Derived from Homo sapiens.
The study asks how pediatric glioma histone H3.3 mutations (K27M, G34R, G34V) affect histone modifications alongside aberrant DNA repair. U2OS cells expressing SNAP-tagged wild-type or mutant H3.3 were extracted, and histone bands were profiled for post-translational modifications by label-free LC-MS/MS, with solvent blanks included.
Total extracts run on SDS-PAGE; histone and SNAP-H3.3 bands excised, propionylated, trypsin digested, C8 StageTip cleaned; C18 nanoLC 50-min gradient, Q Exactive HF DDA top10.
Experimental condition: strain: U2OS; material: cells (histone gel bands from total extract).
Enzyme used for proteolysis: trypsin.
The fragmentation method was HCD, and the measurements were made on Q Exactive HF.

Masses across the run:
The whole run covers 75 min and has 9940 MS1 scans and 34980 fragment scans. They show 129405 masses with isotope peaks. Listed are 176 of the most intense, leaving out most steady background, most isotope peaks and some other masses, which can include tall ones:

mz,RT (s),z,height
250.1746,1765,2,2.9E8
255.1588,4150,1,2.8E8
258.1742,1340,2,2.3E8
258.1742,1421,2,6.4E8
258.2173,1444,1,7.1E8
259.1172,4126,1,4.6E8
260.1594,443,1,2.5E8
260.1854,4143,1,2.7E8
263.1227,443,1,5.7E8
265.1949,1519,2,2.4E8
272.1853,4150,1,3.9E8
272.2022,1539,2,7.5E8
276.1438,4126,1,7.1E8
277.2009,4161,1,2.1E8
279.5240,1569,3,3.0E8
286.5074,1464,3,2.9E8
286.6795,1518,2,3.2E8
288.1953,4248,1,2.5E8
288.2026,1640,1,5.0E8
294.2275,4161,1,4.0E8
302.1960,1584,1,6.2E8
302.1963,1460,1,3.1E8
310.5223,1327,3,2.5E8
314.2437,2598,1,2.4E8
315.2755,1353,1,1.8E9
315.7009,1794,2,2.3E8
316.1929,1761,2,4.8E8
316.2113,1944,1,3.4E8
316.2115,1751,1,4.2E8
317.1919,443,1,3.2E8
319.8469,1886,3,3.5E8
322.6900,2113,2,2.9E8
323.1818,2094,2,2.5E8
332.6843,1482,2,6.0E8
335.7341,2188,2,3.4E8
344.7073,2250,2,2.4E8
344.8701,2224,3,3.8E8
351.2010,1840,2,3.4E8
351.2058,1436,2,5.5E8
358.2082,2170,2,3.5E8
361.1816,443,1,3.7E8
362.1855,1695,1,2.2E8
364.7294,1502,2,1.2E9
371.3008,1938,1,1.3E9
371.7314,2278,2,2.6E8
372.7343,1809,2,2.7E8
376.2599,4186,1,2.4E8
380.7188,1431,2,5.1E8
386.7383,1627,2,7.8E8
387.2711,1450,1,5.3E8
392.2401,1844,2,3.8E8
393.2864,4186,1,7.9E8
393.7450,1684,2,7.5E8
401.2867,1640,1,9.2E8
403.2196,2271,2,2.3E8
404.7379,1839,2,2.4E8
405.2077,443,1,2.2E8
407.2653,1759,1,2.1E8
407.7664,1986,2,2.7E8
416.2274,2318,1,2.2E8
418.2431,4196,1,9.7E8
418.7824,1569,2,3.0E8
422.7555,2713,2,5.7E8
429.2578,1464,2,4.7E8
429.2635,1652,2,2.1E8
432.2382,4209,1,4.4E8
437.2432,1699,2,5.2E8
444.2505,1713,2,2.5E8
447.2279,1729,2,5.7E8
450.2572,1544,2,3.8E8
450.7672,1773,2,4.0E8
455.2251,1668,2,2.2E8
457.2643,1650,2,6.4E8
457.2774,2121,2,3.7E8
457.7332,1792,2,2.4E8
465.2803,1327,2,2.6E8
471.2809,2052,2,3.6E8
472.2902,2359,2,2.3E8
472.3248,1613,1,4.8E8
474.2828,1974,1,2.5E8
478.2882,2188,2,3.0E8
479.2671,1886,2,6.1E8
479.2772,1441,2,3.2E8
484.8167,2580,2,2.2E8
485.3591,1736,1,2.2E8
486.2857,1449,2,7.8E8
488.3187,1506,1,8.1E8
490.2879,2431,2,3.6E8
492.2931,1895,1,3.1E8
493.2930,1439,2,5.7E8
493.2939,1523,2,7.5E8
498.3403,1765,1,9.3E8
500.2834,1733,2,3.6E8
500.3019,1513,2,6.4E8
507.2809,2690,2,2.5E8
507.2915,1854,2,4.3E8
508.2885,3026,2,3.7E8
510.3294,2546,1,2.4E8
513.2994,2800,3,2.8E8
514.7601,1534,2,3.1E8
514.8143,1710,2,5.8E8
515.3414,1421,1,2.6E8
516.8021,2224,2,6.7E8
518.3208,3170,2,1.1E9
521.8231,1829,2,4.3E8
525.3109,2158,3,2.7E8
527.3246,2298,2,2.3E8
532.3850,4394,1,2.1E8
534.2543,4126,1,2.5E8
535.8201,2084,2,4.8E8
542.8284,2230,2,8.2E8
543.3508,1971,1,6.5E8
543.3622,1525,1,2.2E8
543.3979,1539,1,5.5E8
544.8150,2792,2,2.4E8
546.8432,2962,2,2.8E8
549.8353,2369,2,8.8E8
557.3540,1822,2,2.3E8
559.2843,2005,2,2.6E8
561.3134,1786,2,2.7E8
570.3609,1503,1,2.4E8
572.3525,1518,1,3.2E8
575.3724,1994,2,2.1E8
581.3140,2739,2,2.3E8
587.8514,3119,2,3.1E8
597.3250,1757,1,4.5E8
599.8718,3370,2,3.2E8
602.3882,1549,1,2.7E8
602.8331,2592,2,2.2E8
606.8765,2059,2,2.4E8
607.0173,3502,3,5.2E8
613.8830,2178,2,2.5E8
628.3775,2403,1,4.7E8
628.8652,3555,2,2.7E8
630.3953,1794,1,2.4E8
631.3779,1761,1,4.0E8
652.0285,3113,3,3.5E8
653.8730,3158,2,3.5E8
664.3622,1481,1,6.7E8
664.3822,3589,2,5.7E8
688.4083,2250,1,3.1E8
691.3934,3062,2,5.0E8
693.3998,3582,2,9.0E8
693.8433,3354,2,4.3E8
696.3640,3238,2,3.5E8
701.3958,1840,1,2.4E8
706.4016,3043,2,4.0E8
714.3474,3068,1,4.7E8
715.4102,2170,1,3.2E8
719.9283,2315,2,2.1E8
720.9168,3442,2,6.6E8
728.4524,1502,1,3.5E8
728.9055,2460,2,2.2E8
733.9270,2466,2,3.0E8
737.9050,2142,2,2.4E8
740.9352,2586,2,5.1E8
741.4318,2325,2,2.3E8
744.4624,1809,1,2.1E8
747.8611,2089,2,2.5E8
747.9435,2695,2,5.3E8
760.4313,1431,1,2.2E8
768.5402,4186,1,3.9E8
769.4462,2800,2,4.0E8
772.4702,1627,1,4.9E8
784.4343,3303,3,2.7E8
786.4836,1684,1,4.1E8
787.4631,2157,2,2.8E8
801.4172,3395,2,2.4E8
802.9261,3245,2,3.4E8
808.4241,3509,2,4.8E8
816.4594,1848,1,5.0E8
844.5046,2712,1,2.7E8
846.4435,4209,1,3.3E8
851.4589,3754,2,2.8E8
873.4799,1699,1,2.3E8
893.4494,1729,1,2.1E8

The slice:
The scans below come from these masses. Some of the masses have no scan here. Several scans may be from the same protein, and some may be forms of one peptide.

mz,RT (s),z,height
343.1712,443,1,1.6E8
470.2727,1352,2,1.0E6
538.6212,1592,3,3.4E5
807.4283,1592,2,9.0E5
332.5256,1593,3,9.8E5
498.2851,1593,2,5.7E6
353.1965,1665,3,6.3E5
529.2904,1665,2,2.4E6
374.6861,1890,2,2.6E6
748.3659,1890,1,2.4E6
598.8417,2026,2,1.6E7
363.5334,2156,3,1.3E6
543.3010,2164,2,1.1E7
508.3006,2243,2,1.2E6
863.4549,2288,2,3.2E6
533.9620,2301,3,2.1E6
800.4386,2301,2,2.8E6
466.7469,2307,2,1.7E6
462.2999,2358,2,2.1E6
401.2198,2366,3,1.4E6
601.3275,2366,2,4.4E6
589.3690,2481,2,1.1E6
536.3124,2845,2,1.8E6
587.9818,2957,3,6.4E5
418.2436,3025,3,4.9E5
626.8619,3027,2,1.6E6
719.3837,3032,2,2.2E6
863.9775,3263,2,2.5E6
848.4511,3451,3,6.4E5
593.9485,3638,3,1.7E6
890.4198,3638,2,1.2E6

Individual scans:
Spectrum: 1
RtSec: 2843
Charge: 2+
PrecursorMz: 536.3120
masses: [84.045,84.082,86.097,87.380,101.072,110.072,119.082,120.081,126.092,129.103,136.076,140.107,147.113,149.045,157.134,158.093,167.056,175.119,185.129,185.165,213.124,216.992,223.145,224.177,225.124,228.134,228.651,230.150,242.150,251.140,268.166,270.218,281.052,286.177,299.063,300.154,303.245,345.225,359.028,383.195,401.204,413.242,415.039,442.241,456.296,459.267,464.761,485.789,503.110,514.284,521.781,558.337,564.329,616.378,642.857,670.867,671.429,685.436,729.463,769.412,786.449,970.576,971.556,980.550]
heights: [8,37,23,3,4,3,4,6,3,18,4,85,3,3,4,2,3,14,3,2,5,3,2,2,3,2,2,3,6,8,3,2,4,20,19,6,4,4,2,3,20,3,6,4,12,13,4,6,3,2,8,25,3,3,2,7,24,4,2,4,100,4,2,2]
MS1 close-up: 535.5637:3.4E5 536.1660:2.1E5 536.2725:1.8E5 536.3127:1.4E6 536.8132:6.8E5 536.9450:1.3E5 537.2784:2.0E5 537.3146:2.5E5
Ions assigned:
  86.097 imm. L/I
  158.093 y(1)-NH3
  175.119 y(1)
  268.166 b(2)-H2O
  286.177 b(2)
  300.154 int(K[+56.0262]D)
  345.225 y(3)
  383.195 b(3)-H2O
  401.204 b(3)
  413.242 int(K[+56.0262]DI)
  442.241 y(4)-NH3
  459.267 y(4)
  485.789 y(8)++
  514.284 b(4)
  558.337 y(5)
  786.449 y(7)
  970.576 y(8)
Peptide: TK[+56.0262]DIVNGLR (prob. 0.90)
From: F-actin-capping protein subunit beta (CAPZB, P47756)

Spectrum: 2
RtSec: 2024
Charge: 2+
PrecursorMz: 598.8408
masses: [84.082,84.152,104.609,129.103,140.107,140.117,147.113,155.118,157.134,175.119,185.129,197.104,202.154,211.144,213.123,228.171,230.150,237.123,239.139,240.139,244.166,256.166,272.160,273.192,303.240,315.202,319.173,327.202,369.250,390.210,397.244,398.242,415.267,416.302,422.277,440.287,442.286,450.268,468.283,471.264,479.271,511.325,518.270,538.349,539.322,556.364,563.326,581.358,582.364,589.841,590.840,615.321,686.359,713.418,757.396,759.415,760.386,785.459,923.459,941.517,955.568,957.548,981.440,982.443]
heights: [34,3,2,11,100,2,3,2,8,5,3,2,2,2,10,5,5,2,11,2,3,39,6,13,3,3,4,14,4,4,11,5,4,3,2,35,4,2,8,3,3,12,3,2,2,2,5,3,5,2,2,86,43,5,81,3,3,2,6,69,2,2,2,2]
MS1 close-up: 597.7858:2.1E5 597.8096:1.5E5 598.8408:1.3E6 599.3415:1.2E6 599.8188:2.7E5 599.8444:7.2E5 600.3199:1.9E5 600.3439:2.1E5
Ions assigned:
  175.119 y(1)
  228.171 a(2)
  239.139 b(2)-NH3
  256.166 b(2)
  319.173 y(3)
  327.202 int(K[+56.0262]AA)
  369.250 int(K[+56.0262]K[+56.0262])
  390.210 y(4)
  422.277 b(3)-H2O
  440.287 b(3)
  471.264 y(10)++
  511.325 b(4)
  518.270 y(6)
  563.326 y(11)++
  582.364 b(5)
  589.841 prec-H2O++
  615.321 y(7)
  686.359 y(8)
  757.396 y(9)
  941.517 y(10)
Peptide: AK[+56.0262]K[+56.0262]AAPGAAGSR (prob. 0.90)
From: Histone H1.10 (H1-10, Q92522)

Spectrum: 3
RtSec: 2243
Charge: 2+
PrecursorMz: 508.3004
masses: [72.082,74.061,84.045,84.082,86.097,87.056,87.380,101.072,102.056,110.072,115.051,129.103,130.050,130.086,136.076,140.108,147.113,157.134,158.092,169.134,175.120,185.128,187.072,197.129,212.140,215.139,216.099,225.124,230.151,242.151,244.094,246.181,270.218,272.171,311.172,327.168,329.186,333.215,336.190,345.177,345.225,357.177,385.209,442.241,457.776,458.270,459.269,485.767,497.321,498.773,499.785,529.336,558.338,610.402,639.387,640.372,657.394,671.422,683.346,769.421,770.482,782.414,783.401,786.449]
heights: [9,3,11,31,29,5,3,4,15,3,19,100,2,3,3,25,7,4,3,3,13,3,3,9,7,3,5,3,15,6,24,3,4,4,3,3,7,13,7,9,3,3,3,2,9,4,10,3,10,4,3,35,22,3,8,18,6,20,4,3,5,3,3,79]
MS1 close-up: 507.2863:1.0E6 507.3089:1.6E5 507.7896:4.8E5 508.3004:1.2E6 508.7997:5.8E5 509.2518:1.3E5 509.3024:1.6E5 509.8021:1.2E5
Compared with scan 1, this peptide measures about 56.02 Da lighter. The peaks in common include scan 1's y(1), y(3), y(4), y(5) and y(7). Shifted by that mass, divided by the ion's charge: scan 1's b(2) to 230.151, b(3) to 345.177, y(8)++ to 457.776.
Ions assigned:
  72.082 imm. V
  74.061 a(1)
  84.082 imm. K-NH3
  86.097 imm. L/I
  87.056 imm. N
  158.092 y(1)-NH3
  175.120 y(1)
  212.140 b(2)-H2O
  230.151 b(2)
  327.168 b(3)-H2O
  336.190 b(6)++
  345.177 b(3)
  345.225 y(3)
  442.241 y(4)-NH3
  457.776 y(8)++
  459.269 y(4)
  499.785 prec-NH3++
  558.338 y(5)
  671.422 y(6)
  769.421 y(7)-NH3
  786.449 y(7)
Peptide: TKDIVNGLR (prob. 0.99)
From: F-actin-capping protein subunit beta (CAPZB, P47756)
Likely also present: GGEIQPVSVK/2 at m/z 507.29, with b(2) 115.051, y(1) 147.113, b(3) 244.094, y(2) 246.181, y(3) 333.215, b(4) 357.177, y(5) 529.336, y(6) 657.394, y(7) 770.482

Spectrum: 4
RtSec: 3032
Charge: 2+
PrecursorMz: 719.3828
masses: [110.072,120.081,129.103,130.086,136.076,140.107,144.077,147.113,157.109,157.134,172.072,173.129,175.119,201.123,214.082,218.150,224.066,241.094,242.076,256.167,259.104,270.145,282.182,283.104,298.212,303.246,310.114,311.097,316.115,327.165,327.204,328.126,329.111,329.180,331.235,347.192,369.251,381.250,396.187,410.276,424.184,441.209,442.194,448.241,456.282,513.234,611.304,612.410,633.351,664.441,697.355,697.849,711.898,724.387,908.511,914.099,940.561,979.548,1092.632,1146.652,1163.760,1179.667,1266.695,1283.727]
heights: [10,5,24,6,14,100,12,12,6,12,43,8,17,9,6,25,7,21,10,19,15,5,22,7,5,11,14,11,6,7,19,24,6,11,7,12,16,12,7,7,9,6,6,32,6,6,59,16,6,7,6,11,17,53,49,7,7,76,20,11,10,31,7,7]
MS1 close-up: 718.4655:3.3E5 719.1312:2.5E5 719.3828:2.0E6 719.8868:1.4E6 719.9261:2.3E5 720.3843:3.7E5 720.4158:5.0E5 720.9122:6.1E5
Ions assigned:
  129.103 y(1)-H2O
  130.086 y(1)-NH3
  136.076 imm. Y
  144.077 a(2)
  147.113 y(1)
  172.072 b(2)
  201.123 y(2)-NH3
  218.150 y(2)
  241.094 b(3)-H2O
  242.076 b(3)-NH3
  256.167 int(AK[+56.0262])
  259.104 b(3)
  298.212 int(K[+56.0262]I)
  328.126 b(4)-H2O
  329.111 b(4)-NH3
  329.180 y(3)-H2O
  347.192 y(3)
  369.251 int(LAK[+56.0262])
  441.209 b(5)-H2O
  442.194 b(5)-NH3
  448.241 y(4)
  456.282 int(SLAK[+56.0262])
  513.234 b(6)-NH3
  611.304 y(5)
  697.355 b(7)-NH3
  724.387 y(6)
  908.511 y(7)
  979.548 y(8)
  1092.632 y(9)
  1179.667 y(10)
  1266.695 y(11)
Peptide: NGSSLAK[+56.0262]IYTEAK (prob. 0.90)
From: Histone H1.10 (H1-10, Q92522)

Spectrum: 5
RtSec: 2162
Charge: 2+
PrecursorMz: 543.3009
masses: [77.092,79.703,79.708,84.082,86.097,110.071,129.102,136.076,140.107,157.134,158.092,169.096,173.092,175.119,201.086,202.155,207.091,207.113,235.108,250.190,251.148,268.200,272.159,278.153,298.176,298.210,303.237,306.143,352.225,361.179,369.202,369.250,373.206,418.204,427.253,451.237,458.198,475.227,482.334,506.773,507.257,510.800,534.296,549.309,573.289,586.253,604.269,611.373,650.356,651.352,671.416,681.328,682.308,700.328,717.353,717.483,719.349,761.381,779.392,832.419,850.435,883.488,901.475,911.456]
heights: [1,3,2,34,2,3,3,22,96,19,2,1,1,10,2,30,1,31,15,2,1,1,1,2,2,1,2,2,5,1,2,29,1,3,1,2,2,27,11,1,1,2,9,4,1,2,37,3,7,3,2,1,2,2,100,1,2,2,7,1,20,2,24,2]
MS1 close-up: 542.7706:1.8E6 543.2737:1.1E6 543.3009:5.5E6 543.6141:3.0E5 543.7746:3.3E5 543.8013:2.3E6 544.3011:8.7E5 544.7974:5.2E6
Ions assigned:
  86.097 imm. L/I
  157.134 a(1)
  158.092 y(1)-NH3
  175.119 y(1)
  298.210 int(K[+56.0262]L)
  352.225 b(2)-NH3
  369.250 b(2)
  418.204 y(4)
  427.253 int(K[+56.0262]LE)
  451.237 y(8)++
  458.198 y(5)-NH3
  475.227 y(5)
  482.334 b(3)
  534.296 prec-H2O++
  586.253 y(6)-H2O
  604.269 y(6)
  611.373 b(4)
  700.328 y(7)-NH3
  717.353 y(7)
  901.475 y(8)
Peptide: K[+56.0262]K[+56.0262]LEGGGER (prob. 0.90)
From: Histone H1.10 (H1-10, Q92522)

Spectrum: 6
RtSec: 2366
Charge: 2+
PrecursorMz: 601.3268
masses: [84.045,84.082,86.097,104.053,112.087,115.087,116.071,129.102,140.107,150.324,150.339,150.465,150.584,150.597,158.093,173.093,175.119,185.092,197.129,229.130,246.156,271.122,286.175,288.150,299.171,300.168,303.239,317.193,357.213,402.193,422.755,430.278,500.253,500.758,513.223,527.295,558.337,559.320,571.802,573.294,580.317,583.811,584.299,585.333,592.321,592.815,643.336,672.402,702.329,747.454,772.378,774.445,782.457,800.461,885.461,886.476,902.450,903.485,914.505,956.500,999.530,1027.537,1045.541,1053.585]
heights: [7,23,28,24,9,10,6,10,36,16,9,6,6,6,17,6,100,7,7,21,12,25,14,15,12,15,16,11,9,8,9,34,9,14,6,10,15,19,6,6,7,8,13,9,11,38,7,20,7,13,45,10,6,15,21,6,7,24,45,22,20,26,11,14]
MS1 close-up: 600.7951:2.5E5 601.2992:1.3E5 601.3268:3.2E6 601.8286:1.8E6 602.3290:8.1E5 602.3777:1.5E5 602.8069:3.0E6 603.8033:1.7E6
Ions assigned:
  84.045 imm. E-H2O
  86.097 imm. L/I
  104.053 imm. M
  112.087 imm. R-NH3
  158.093 y(1)-NH3
  175.119 y(1)
  229.130 y(2)-NH3
  246.156 y(2)
  271.122 b(2)-NH3
  288.150 b(2)
  300.168 y(3)-NH3
  317.193 y(3)
  402.193 b(3)
  430.278 y(4)
  513.223 b(4)-NH3
  527.295 y(9)-NH3++
  559.320 y(5)
  592.321 prec-H2O++
  592.815 prec-NH3++
  643.336 b(5)
  672.402 y(6)
  772.378 b(6)
  782.457 y(7)-H2O
  800.461 y(7)
  885.461 b(7)
  914.505 y(8)
  956.500 b(8)
  1027.537 b(9)
  1053.585 y(9)-NH3
Peptide: MRNQLELAAR (prob. 0.99)
From: Mitochondrial inner membrane protein OXA1L (OXA1L, Q15070)

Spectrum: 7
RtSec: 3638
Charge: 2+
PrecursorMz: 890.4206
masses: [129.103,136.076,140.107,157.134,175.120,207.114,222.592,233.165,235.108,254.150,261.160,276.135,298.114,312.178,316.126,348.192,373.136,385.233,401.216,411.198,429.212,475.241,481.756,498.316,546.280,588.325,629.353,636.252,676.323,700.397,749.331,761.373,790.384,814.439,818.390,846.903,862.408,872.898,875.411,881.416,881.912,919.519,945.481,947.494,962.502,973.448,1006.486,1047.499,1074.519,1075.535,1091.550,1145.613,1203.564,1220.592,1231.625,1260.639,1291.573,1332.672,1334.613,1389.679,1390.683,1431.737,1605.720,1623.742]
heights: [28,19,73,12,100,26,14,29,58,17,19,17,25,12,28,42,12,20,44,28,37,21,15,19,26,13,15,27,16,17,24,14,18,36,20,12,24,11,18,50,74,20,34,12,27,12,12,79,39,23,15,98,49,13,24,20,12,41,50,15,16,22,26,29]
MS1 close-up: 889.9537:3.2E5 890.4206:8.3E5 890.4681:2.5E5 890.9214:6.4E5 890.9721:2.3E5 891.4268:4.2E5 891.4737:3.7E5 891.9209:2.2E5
Ions assigned:
  175.120 y(1)
  298.114 b(5)-H2O
  316.126 b(5)
  385.233 y(3)-NH3
  401.216 a(6)
  411.198 b(6)-H2O
  429.212 b(6)
  481.756 y(8)++
  498.316 y(4)-NH3
  546.280 y(9)++
  629.353 y(5)-NH3
  676.323 y(11)++
  700.397 y(6)-NH3
  761.373 y(13)++
  814.439 y(7)-NH3
  818.390 y(15)++
  846.903 y(16)++
  881.416 prec-H2O++
  881.912 prec-NH3++
  945.481 y(8)-NH3
  962.502 y(8)
  1074.519 y(9)-NH3
  1091.550 y(9)
  1203.564 y(10)-NH3
  1220.592 y(10)
  1334.613 y(11)-NH3
  1605.720 b(16)
Peptide: SGGGGLMEEMNAMLARR (prob. 0.99)
From: Vasodilator-stimulated phosphoprotein (VASP, P50552)

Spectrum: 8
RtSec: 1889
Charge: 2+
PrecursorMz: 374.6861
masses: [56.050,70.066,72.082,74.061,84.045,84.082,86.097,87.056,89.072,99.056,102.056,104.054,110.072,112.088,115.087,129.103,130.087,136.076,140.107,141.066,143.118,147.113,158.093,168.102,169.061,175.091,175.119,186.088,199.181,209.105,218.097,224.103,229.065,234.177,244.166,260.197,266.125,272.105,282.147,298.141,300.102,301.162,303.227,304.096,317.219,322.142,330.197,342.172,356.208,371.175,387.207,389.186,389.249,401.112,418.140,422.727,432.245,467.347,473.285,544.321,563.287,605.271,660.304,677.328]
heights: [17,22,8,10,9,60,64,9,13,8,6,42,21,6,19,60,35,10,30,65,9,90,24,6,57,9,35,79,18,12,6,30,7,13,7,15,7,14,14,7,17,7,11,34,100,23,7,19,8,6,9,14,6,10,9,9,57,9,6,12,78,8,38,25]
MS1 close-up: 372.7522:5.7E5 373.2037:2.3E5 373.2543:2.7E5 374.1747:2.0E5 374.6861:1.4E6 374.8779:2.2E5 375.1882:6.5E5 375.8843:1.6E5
Ions assigned:
  84.082 imm. K-NH3
  86.097 imm. L/I
  87.056 imm. N
  104.054 imm. M
  129.103 y(1)-H2O
  130.087 y(1)-NH3
  147.113 y(1)
  158.093 a(2)
  169.061 b(2)-NH3
  186.088 b(2)
  260.197 y(2)
  282.147 y(5)++
  300.102 b(3)-NH3
  304.096 int(MDG)
  317.219 y(3)
  418.140 int(NMDG)
  432.245 y(4)
  563.287 y(5)
  660.304 y(6)-NH3
  677.328 y(6)
Peptide: ANMDGLK (prob. 0.99)
From: Signal recognition particle 14 kDa protein (SRP14, P37108)

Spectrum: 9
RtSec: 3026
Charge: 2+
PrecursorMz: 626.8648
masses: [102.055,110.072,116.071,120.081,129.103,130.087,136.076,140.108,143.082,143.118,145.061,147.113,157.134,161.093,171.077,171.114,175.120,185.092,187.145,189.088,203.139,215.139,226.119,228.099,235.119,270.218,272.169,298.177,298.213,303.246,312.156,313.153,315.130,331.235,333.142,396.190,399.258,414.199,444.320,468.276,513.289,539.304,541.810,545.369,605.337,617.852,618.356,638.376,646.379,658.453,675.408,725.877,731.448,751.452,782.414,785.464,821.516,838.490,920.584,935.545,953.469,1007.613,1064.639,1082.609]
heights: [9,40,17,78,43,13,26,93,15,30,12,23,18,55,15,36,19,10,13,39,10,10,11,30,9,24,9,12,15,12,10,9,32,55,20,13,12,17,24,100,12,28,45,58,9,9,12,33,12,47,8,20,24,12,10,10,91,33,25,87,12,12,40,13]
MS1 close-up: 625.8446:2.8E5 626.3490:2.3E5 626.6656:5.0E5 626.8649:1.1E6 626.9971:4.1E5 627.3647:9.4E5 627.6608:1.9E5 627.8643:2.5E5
Ions assigned:
  129.103 y(1)-H2O
  130.087 y(1)-NH3
  136.076 imm. Y
  147.113 y(1)
  161.093 a(2)
  171.077 b(2)-H2O
  189.088 b(2)
  228.099 b(3)-H2O
  315.130 b(4)-H2O
  331.235 y(2)
  333.142 b(4)
  399.258 int(TLK[+56.0262])
  414.199 b(5)-H2O
  444.320 y(3)
  545.369 y(4)
  617.852 prec-H2O++
  618.356 prec-NH3++
  658.453 y(5)
  821.516 y(6)
  920.584 y(7)
  1007.613 y(8)
  1064.639 y(9)
Peptide: TSGSVYITLK[+56.0262]K (prob. 0.90)
From: Signal recognition particle 14 kDa protein (SRP14, P37108)

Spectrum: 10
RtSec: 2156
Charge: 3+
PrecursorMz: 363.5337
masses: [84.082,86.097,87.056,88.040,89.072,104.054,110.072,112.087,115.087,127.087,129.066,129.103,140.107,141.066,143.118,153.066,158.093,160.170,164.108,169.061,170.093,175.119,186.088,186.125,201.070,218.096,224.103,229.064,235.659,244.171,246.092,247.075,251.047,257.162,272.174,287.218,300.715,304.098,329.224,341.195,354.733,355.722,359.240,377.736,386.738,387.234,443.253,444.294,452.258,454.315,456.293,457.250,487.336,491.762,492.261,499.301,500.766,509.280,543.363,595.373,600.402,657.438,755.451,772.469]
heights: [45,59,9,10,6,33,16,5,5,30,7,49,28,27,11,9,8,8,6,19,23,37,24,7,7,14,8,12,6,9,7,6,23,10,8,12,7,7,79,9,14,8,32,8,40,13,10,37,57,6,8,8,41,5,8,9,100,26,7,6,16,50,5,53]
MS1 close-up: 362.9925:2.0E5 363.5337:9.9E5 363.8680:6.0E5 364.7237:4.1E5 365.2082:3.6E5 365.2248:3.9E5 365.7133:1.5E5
Compared with scan 8, this peptide measures about 340.22 Da heavier. Recurring here: scan 8's b(2). Moved by the same mass, divided by the ion's charge: scan 8's y(1) to 487.336 (y(3) here), y(3) to 657.438 (y(5) here), y(4) to 772.469 (y(6) here), y(5)++ to 452.258 (y(7)++ here).
Ions assigned:
  84.082 imm. K-NH3
  86.097 imm. L/I
  87.056 imm. N
  88.040 imm. D
  104.054 imm. M
  112.087 imm. R-NH3
  158.093 a(2)
  169.061 b(2)-NH3
  175.119 y(1)
  186.088 b(2)
  218.096 int(NM-CO)
  235.659 y(3)-NH3++
  244.171 y(3)++
  246.092 int(NM)
  247.075 int(MD)
  300.715 y(4)++
  304.098 int(MDG)
  329.224 y(5)++
  359.240 y(2)
  377.736 y(6)-H2O++
  386.738 y(6)++
  443.253 y(7)-H2O++
  452.258 y(7)++
  487.336 y(3)
  500.766 y(8)-NH3++
  509.280 y(8)++
  657.438 y(5)
  772.469 y(6)
Peptide: ANMDGLKK[+56.0262]R (prob. 0.85) / anything else (prob. 0.15)
From: Signal recognition particle 14 kDa protein (SRP14, P37108)

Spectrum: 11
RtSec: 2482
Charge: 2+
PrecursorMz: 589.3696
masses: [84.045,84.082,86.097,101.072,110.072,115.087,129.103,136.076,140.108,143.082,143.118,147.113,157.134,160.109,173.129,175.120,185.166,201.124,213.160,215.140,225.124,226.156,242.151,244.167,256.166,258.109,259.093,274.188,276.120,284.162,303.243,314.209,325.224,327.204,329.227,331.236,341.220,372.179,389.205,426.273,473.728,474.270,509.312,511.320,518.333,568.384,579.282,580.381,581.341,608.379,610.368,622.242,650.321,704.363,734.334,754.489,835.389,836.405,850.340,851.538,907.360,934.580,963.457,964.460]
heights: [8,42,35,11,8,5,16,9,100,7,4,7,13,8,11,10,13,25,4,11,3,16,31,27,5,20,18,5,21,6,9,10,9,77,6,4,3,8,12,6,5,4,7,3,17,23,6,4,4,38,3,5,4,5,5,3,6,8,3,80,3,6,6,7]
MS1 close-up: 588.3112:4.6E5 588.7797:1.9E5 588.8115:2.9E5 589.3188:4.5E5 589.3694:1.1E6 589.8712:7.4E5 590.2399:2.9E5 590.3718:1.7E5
Ions assigned:
  84.082 imm. K-NH3
  115.087 a(2)
  129.103 y(1)-H2O
  143.082 b(2)
  147.113 y(1)
  226.156 y(2)-H2O
  244.167 y(2)
  284.162 int(PSV)
  325.224 y(3)-H2O
  327.204 b(3)
  426.273 y(8)++
  509.312 int(PSVPK)
  518.333 y(9)++
  568.384 y(5)
  608.379 int(PSVPKV)
  754.489 y(7)
  851.538 y(8)
  934.580 b(9)
Peptide: AAK[+56.0262]PSVPKVPK (prob. 0.90)
From: Histone H1.10 (H1-10, Q92522)

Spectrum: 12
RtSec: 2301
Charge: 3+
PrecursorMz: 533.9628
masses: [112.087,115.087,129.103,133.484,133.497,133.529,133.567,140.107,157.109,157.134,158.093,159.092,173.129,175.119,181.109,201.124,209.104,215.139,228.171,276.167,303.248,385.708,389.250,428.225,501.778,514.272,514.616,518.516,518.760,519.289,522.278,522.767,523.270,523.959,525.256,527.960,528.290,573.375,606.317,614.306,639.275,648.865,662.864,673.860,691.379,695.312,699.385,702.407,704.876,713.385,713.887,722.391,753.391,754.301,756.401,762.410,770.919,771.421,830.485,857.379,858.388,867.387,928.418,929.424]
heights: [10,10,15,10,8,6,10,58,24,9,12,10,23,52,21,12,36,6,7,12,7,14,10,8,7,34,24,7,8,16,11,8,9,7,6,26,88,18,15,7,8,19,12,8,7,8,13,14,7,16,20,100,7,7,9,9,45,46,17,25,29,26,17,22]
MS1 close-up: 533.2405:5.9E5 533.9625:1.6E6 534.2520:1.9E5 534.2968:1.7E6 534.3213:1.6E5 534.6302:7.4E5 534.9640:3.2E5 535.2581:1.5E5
Ions assigned:
  112.087 imm. R-NH3
  157.109 y(1)-H2O
  158.093 y(1)-NH3
  159.092 imm. W
  175.119 y(1)
  215.139 int(IT)
  276.167 y(2)
  385.708 b(6)++
  389.250 y(3)
  428.225 b(4)
  527.960 prec-H2O+++
  528.290 prec-NH3+++
  573.375 y(4)
  606.317 b(9)++
  614.306 b(5)
  662.864 b(10)++
  673.860 y(10)++
  702.407 y(5)
  704.876 b(11)-NH3++
  713.385 b(11)++
  713.887 y(11)-NH3++
  722.391 y(11)++
  753.391 b(6)-NH3
  830.485 y(6)
Peptide: RPSSWRQEK[+56.0262]ITR (prob. 0.90)
From: Peptidyl-prolyl cis-trans isomerase NIMA-interacting 1 (PIN1, Q13526)

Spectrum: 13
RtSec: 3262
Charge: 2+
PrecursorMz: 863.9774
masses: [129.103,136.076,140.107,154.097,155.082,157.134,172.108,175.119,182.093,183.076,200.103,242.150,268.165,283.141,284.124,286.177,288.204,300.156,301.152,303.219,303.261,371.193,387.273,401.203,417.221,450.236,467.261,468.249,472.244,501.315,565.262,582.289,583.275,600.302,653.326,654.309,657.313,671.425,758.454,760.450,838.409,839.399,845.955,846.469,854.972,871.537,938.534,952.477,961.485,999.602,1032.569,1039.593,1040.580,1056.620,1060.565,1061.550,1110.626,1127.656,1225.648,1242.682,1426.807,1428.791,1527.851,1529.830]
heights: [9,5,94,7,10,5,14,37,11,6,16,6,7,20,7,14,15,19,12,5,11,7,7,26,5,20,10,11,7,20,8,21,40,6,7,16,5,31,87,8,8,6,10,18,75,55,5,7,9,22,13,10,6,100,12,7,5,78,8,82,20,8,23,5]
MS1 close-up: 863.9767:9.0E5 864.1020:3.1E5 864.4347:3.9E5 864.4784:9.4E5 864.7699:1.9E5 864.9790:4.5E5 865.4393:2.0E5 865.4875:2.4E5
Ions assigned:
  172.108 a(2)
  175.119 y(1)
  182.093 b(2)-H2O
  183.076 b(2)-NH3
  200.103 b(2)
  242.150 int(QI)
  268.165 int(TK[+56.0262]-H2O)
  283.141 b(3)-H2O
  284.124 b(3)-NH3
  286.177 int(TK[+56.0262])
  288.204 y(2)
  300.156 int(K[+56.0262]D)
  301.152 b(3)
  371.193 int(K[+56.0262]DA)
  387.273 y(3)
  401.203 int(TK[+56.0262]D)
  467.261 b(4)-H2O
  468.249 b(4)-NH3
  472.244 int(ATK[+56.0262]D)
  501.315 y(4)
  582.289 b(5)-H2O
  583.275 b(5)-NH3
  600.302 b(5)
  653.326 b(6)-H2O
  654.309 b(6)-NH3
  671.425 y(6)
  758.454 y(7)
  838.409 b(8)-H2O
  839.399 b(8)-NH3
  854.972 prec-H2O++
  871.537 y(8)
  952.477 b(9)-NH3
  999.602 y(9)
  1039.593 y(10)-NH3
  1056.620 y(10)
  1110.626 y(11)-NH3
  1127.656 y(11)
  1225.648 y(12)-NH3
  1242.682 y(12)
  1426.807 y(13)
  1527.851 y(14)
Peptide: QATK[+56.0262]DAGQISGLNVLR (prob. 0.90)
From: Stress-70 protein, mitochondrial (HSPA9, P38646)

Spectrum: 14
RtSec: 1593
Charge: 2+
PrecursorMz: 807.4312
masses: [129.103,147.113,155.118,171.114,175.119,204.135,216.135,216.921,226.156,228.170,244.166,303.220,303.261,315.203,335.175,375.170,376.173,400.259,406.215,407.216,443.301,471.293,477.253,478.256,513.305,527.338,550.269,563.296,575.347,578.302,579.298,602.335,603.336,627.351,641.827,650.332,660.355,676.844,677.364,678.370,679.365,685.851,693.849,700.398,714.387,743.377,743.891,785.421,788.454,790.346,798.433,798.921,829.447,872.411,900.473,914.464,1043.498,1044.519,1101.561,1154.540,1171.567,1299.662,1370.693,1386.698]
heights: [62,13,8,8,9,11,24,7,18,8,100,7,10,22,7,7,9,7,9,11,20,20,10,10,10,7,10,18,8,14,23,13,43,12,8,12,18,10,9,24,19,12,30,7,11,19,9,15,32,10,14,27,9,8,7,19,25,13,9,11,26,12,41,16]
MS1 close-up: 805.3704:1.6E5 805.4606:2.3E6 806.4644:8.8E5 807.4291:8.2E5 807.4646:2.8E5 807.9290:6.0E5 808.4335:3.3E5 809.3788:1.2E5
Ions assigned:
  129.103 y(1)-H2O
  147.113 y(1)
  216.135 int(SK)
  226.156 y(2)-H2O
  228.170 b(2)
  244.166 y(2)
  315.203 b(3)
  443.301 b(4)
  513.305 y(5)
  627.351 y(7)
  641.827 b(13)-NH3++
  650.332 b(13)++
  676.844 b(14)-H2O++
  685.851 b(14)++
  693.849 y(14)++
  700.398 b(6)
  714.387 y(8)
  743.377 y(15)++
  785.421 y(9)
  798.433 prec-H2O++
  798.921 prec-NH3++
  829.447 b(7)
  900.473 b(8)
  914.464 y(10)
  1043.498 y(11)
  1044.519 b(10)
  1101.561 b(11)
  1154.540 y(12)-NH3
  1171.567 y(12)
  1299.662 b(13)
  1370.693 b(14)
  1386.698 y(14)
Peptide: KVSKQEEASGGPTAPK (prob. 0.99)
From: Vasodilator-stimulated phosphoprotein (VASP, P50552)

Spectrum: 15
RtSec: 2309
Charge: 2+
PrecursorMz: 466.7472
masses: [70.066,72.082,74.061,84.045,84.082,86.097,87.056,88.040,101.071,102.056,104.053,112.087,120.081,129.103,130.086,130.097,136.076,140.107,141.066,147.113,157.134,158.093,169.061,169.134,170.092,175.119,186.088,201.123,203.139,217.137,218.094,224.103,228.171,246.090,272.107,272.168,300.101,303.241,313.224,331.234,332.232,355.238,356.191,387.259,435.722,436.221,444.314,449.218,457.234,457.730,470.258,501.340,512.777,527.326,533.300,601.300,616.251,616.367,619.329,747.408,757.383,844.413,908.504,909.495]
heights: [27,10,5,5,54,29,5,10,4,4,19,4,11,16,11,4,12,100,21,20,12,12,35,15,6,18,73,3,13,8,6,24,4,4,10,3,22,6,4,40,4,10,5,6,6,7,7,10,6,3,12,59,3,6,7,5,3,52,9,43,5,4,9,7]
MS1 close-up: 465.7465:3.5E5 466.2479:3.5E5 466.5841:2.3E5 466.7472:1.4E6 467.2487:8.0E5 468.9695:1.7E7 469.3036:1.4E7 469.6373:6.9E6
Compared with scan 10, the neutral mass is about 156.10 Da lighter. Shared peaks include that scan's b(2). Moved by the same mass: that scan's y(3) to 331.234 (y(2) here), y(5) to 501.340 (y(4) here), y(6) to 616.367 (y(5) here).
Ions assigned:
  84.082 imm. K-NH3
  86.097 imm. L/I
  87.056 imm. N
  88.040 imm. D
  104.053 imm. M
  129.103 y(1)-H2O
  130.086 y(1)-NH3
  147.113 y(1)
  158.093 a(2)
  169.061 b(2)-NH3
  186.088 b(2)
  218.094 int(NM-CO)
  246.090 int(NM)
  300.101 b(3)-NH3
  313.224 y(2)-H2O
  331.234 y(2)
  444.314 y(3)
  470.258 int(DGLK[+56.0262])
  501.340 y(4)
  616.367 y(5)
  747.408 y(6)
Peptide: ANMDGLK[+56.0262]K (prob. 0.90)
From: Signal recognition particle 14 kDa protein (SRP14, P37108)

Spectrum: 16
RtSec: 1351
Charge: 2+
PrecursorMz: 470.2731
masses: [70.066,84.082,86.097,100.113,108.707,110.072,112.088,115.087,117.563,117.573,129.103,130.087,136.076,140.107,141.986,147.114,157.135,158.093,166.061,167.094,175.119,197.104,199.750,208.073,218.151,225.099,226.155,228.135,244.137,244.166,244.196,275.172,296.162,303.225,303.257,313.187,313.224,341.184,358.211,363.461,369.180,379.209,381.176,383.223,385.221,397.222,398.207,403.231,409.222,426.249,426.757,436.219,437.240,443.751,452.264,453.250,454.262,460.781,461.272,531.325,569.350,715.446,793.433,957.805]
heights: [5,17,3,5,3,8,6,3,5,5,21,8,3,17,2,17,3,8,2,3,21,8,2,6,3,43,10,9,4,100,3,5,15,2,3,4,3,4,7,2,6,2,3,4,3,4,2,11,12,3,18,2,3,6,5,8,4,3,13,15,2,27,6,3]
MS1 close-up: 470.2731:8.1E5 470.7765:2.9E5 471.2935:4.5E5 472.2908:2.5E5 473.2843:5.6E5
Ions assigned:
  84.082 imm. K-NH3
  110.072 imm. H
  129.103 y(1)-H2O
  130.087 y(1)-NH3
  147.114 y(1)
  197.104 a(2)
  218.151 y(2)
  225.099 b(2)
  275.172 y(3)
  397.222 b(8)++
  403.231 y(5)
  409.222 b(3)
  426.757 y(8)++
  461.272 prec-H2O++
  531.325 y(6)
  715.446 y(7)
  793.433 b(8)
Peptide: SHK[+56.0262]KGAGAK (prob. 0.90)
From: Histone H1.10 (H1-10, Q92522)

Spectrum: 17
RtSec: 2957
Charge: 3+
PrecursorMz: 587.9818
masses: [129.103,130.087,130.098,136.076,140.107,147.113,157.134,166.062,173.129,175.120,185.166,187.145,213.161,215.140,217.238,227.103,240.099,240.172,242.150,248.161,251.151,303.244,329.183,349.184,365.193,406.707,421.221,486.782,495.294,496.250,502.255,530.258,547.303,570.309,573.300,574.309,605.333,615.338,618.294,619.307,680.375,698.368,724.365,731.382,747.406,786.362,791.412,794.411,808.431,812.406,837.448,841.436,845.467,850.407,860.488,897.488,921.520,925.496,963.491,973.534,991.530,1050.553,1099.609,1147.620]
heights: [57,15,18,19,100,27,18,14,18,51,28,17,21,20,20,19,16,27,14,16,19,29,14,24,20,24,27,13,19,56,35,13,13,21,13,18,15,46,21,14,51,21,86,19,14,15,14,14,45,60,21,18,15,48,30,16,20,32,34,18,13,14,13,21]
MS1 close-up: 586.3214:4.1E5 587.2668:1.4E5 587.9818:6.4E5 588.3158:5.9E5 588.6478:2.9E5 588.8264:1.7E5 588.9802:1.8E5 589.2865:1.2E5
Ions assigned:
  175.120 y(1)
  251.151 b(2)
  349.184 y(3)
  365.193 b(3)
  421.221 b(7)++
  496.250 y(4)
  502.255 b(4)
  574.309 y(9)++
  615.338 b(5)
  680.375 y(5)
  747.406 y(12)-H2O++
  791.412 y(6)-NH3
  794.411 b(13)++
  808.431 y(6)
  841.436 b(7)
  921.520 y(7)
  1050.553 y(8)
  1147.620 y(9)
Peptide: IHNHLPEIQK[+56.0262]FSSR (prob. 0.90)
From: Mitochondrial inner membrane protein OXA1L (OXA1L, Q15070)

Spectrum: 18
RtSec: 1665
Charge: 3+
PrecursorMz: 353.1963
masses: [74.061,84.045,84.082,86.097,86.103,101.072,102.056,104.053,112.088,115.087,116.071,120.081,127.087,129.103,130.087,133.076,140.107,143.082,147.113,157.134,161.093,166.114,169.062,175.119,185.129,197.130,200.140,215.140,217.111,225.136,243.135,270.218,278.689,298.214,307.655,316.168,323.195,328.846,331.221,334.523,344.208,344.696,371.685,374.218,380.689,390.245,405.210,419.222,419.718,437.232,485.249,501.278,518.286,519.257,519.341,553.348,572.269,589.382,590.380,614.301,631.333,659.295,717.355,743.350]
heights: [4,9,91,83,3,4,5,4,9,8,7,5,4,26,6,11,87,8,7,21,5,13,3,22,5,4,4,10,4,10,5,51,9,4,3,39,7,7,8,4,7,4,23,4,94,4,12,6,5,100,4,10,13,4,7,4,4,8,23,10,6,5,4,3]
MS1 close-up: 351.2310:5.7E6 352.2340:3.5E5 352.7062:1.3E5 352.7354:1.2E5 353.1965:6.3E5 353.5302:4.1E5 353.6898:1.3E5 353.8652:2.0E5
Ions assigned:
  84.045 imm. E-H2O
  86.097 imm. L/I
  102.056 imm. E
  112.088 imm. R-NH3
  157.134 a(1)
  166.114 y(2)++
  175.119 y(1)
  215.140 int(LE-CO)
  243.135 int(LE)
  270.218 a(2)
  298.214 b(2)
  307.655 y(6)-NH3++
  316.168 y(6)++
  331.221 y(2)
  371.685 y(7)-H2O++
  380.689 y(7)++
  437.232 y(8)++
  614.301 y(6)-NH3
  631.333 y(6)
  743.350 y(7)-NH3
Peptide: K[+56.0262]LEGGGERR (prob. 0.90)
From: Histone H1.10 (H1-10, Q92522)

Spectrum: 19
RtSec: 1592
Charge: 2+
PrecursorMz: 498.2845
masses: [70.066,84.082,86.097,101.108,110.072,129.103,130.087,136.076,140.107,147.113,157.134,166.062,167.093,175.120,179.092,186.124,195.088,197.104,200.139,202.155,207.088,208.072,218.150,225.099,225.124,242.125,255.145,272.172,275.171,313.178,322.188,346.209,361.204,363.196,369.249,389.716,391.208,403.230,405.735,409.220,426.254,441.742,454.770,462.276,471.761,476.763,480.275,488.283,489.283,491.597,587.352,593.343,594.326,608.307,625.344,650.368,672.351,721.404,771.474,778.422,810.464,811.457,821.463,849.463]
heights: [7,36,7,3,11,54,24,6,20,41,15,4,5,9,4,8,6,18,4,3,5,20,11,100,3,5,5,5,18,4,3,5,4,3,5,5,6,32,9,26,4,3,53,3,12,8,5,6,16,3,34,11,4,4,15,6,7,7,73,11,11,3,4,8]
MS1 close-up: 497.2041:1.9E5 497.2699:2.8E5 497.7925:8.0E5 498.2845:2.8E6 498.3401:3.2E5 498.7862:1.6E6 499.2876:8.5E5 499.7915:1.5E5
Relative to scan 16, this peptide measures about 56.02 Da heavier. Recurring here: scan 16's b(2), b(3), y(1), y(2), y(3) and y(5). Moved by the same mass, divided by the ion's charge: that scan's b(8) to 849.463, y(6) to 587.352, y(7) to 771.474, y(8)++ to 454.770.
Ions assigned:
  84.082 imm. K-NH3
  101.108 imm. K
  110.072 imm. H
  129.103 y(1)-H2O
  130.087 y(1)-NH3
  147.113 y(1)
  197.104 a(2)
  200.139 y(2)-H2O
  207.088 b(2)-H2O
  218.150 y(2)
  225.099 b(2)
  275.171 y(3)
  322.188 int(HK[+56.0262])
  346.209 y(4)
  361.204 b(6)++
  369.249 int(K[+56.0262]K[+56.0262])
  389.716 b(7)++
  391.208 b(3)-H2O
  403.230 y(5)
  409.220 b(3)
  454.770 y(8)++
  489.283 prec-H2O++
  587.352 y(6)
  593.343 b(4)
  650.368 b(5)
  721.404 b(6)
  771.474 y(7)
  778.422 b(7)
  821.463 a(8)
  849.463 b(8)
Peptide: SHK[+56.0262]K[+56.0262]GAGAK (prob. 0.90)
From: Histone H1.10 (H1-10, Q92522)

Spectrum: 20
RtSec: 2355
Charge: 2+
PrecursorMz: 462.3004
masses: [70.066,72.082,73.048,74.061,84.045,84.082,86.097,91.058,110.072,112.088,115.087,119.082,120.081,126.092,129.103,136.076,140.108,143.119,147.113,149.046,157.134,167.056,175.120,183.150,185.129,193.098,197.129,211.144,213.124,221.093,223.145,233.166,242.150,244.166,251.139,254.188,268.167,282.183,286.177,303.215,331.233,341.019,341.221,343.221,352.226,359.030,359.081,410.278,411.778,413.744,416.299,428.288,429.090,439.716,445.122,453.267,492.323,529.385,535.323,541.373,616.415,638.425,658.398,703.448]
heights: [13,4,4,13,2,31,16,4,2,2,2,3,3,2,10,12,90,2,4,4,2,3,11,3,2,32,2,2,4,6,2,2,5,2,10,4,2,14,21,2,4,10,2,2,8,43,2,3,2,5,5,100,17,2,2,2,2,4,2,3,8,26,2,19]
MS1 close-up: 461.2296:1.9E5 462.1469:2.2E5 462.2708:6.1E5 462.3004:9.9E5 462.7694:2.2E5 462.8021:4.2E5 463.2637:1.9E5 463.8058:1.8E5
Ions assigned:
  70.066 imm. P
  74.061 a(1)
  84.082 imm. K-NH3
  86.097 imm. L/I
  129.103 y(1)-H2O
  147.113 y(1)
  268.167 b(2)-H2O
  286.177 b(2)
  331.233 y(2)
  410.278 y(3)-H2O
  411.778 y(6)++
  428.288 y(3)
  492.323 int(K[+56.0262]PIP)
  541.373 y(4)
  638.425 y(5)
Peptide: TK[+56.0262]PIPK[+56.0262]K (prob. 0.90)
From: Signal recognition particle 14 kDa protein (SRP14, P37108)

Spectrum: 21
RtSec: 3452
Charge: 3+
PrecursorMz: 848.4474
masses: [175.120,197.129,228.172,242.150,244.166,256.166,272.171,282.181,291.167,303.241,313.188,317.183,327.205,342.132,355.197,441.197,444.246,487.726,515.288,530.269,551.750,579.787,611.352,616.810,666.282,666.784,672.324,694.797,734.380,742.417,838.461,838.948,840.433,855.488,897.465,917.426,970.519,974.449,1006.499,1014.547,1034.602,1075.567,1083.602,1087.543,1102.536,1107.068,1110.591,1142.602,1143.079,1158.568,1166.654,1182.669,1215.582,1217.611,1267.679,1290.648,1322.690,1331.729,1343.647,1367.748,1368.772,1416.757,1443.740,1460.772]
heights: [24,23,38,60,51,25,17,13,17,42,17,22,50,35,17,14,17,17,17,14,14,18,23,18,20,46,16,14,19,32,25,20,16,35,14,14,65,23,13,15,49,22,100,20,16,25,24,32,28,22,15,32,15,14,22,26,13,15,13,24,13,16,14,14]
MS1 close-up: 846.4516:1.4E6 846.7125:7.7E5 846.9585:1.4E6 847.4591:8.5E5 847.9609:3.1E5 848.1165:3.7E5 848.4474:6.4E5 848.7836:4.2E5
Ions assigned:
  242.150 b(3)
  244.166 y(2)
  256.166 int(LAA)
  313.188 b(4)
  327.205 int(QVV)
  355.197 y(3)-H2O
  444.246 y(4)
  487.726 b(10)++
  515.288 y(5)
  579.787 b(12)++
  611.352 y(6)-NH3
  742.417 y(7)
  838.461 y(8)-NH3
  855.488 y(8)
  970.519 y(9)
  974.449 b(10)
  1087.543 b(11)
  1158.568 b(12)
Peptide: AAVAGEDGRM[+15.9949]IASQVVDINLAAEPK at M+2 (prob. 0.90)
From: Heterogeneous nuclear ribonucleoprotein C-like 1 (HNRNPCL1, O60812) (or a close relative)

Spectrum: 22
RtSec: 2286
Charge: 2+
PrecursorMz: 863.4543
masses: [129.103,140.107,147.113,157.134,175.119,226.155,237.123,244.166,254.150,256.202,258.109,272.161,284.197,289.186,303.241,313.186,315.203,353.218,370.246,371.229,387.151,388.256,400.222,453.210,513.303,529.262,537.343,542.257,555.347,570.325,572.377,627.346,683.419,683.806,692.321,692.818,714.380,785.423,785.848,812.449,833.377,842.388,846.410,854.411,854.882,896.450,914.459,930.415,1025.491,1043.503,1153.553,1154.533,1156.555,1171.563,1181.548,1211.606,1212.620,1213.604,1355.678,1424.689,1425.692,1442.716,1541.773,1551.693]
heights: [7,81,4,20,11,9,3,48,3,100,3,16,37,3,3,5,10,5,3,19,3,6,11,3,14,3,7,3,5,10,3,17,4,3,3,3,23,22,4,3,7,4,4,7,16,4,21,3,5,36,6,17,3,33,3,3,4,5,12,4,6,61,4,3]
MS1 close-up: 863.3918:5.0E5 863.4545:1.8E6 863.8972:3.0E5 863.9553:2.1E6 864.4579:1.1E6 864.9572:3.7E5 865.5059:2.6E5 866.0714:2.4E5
Compared with scan 14, the neutral mass is about 112.05 Da heavier. Recurring here: that scan's y(2), y(5), y(7), y(8), y(9), y(10), y(11) and y(12). Moved by the same mass: that scan's b(4) to 555.347, b(6) to 812.449, b(11) to 1213.604.
Ions assigned:
  129.103 y(1)-H2O
  147.113 y(1)
  157.134 a(1)
  226.155 y(2)-H2O
  244.166 y(2)
  254.150 int(SK[+56.0262]-H2O)
  256.202 a(2)
  258.109 int(QE)
  272.161 int(SK[+56.0262])
  284.197 b(2)
  313.186 int(K[+56.0262]Q)
  315.203 y(3)
  353.218 b(3)-H2O
  371.229 b(3)
  387.151 int(QEE)
  400.222 int(SK[+56.0262]Q)
  513.303 y(5)
  529.262 int(SK[+56.0262]QE)
  537.343 b(4)-H2O
  555.347 b(4)
  570.325 y(6)
  627.346 y(7)
  714.380 y(8)
  785.423 y(9)
  812.449 b(6)
  896.450 y(10)-H2O
  914.459 y(10)
  1025.491 y(11)-H2O
  1043.503 y(11)
  1153.553 y(12)-H2O
  1154.533 y(12)-NH3
  1171.563 y(12)
  1213.604 b(11)
  1355.678 y(13)
  1425.692 y(14)-NH3
  1442.716 y(14)
  1541.773 y(15)
Peptide: K[+56.0262]VSK[+56.0262]QEEASGGPTAPK (prob. 0.90)
From: Vasodilator-stimulated phosphoprotein (VASP, P50552)

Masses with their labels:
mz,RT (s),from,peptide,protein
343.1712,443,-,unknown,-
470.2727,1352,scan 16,SHK[+56.0262]KGAGAK,H1-10
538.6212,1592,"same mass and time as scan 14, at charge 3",KVSKQEEASGGPTAPK,VASP
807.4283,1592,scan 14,KVSKQEEASGGPTAPK,VASP
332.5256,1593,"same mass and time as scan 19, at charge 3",SHK[+56.0262]K[+56.0262]GAGAK,H1-10
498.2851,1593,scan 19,SHK[+56.0262]K[+56.0262]GAGAK,H1-10
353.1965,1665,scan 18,K[+56.0262]LEGGGERR,H1-10
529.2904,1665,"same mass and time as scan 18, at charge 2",K[+56.0262]LEGGGERR,H1-10
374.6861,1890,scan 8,ANMDGLK,SRP14
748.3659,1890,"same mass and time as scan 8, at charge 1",ANMDGLK,SRP14
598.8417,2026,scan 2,AK[+56.0262]K[+56.0262]AAPGAAGSR,H1-10
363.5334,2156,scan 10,ANMDGLKK[+56.0262]R,SRP14
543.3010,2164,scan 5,K[+56.0262]K[+56.0262]LEGGGER,H1-10
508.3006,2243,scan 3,TKDIVNGLR,CAPZB
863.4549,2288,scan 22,K[+56.0262]VSK[+56.0262]QEEASGGPTAPK,VASP
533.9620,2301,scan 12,RPSSWRQEK[+56.0262]ITR,PIN1
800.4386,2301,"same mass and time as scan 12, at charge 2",RPSSWRQEK[+56.0262]ITR,PIN1
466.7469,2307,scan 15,ANMDGLK[+56.0262]K,SRP14
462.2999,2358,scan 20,TK[+56.0262]PIPK[+56.0262]K,SRP14
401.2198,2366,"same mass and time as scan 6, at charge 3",MRNQLELAAR,OXA1L
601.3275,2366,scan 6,MRNQLELAAR,OXA1L
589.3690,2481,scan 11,AAK[+56.0262]PSVPKVPK,H1-10
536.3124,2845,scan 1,TK[+56.0262]DIVNGLR,CAPZB
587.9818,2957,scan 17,IHNHLPEIQK[+56.0262]FSSR,OXA1L
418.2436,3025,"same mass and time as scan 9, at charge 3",TSGSVYITLK[+56.0262]K,SRP14
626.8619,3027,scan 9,TSGSVYITLK[+56.0262]K,SRP14
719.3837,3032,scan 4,NGSSLAK[+56.0262]IYTEAK,H1-10
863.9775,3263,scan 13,QATK[+56.0262]DAGQISGLNVLR,HSPA9
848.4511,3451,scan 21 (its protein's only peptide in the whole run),AAVAGEDGRM[+15.9949]IASQVVDINLAAEPK at M+2,HNRNPCL1 (or a close relative) (rests on one peptide)
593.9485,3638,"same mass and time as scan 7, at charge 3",SGGGGLMEEMNAMLARR,VASP
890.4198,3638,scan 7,SGGGGLMEEMNAMLARR,VASP

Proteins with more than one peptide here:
- Scans 2, 4, 5, 11, 16, 18 and 19: 6 peptides of Histone H1.10 (H1-10, Q92522). These scans cover residues 63-75, 119-128, 144-155, 171-179 and 200-210 of its 213 residues.
- Scans 6 and 17: 2 peptides of Mitochondrial inner membrane protein OXA1L (OXA1L, Q15070). These scans cover residues 169-182 and 385-394 of its 435 residues.
- Scans 7, 14 and 22: 2 peptides of Vasodilator-stimulated phosphoprotein (VASP, P50552). These scans cover residues 237-252 and 258-274 of its 380 residues.
- Scans 8, 9, 10, 15 and 20: 5 peptides of Signal recognition particle 14 kDa protein (SRP14, P37108). These scans cover residues 22-32, 37-43 and 89-97 of its 136 residues.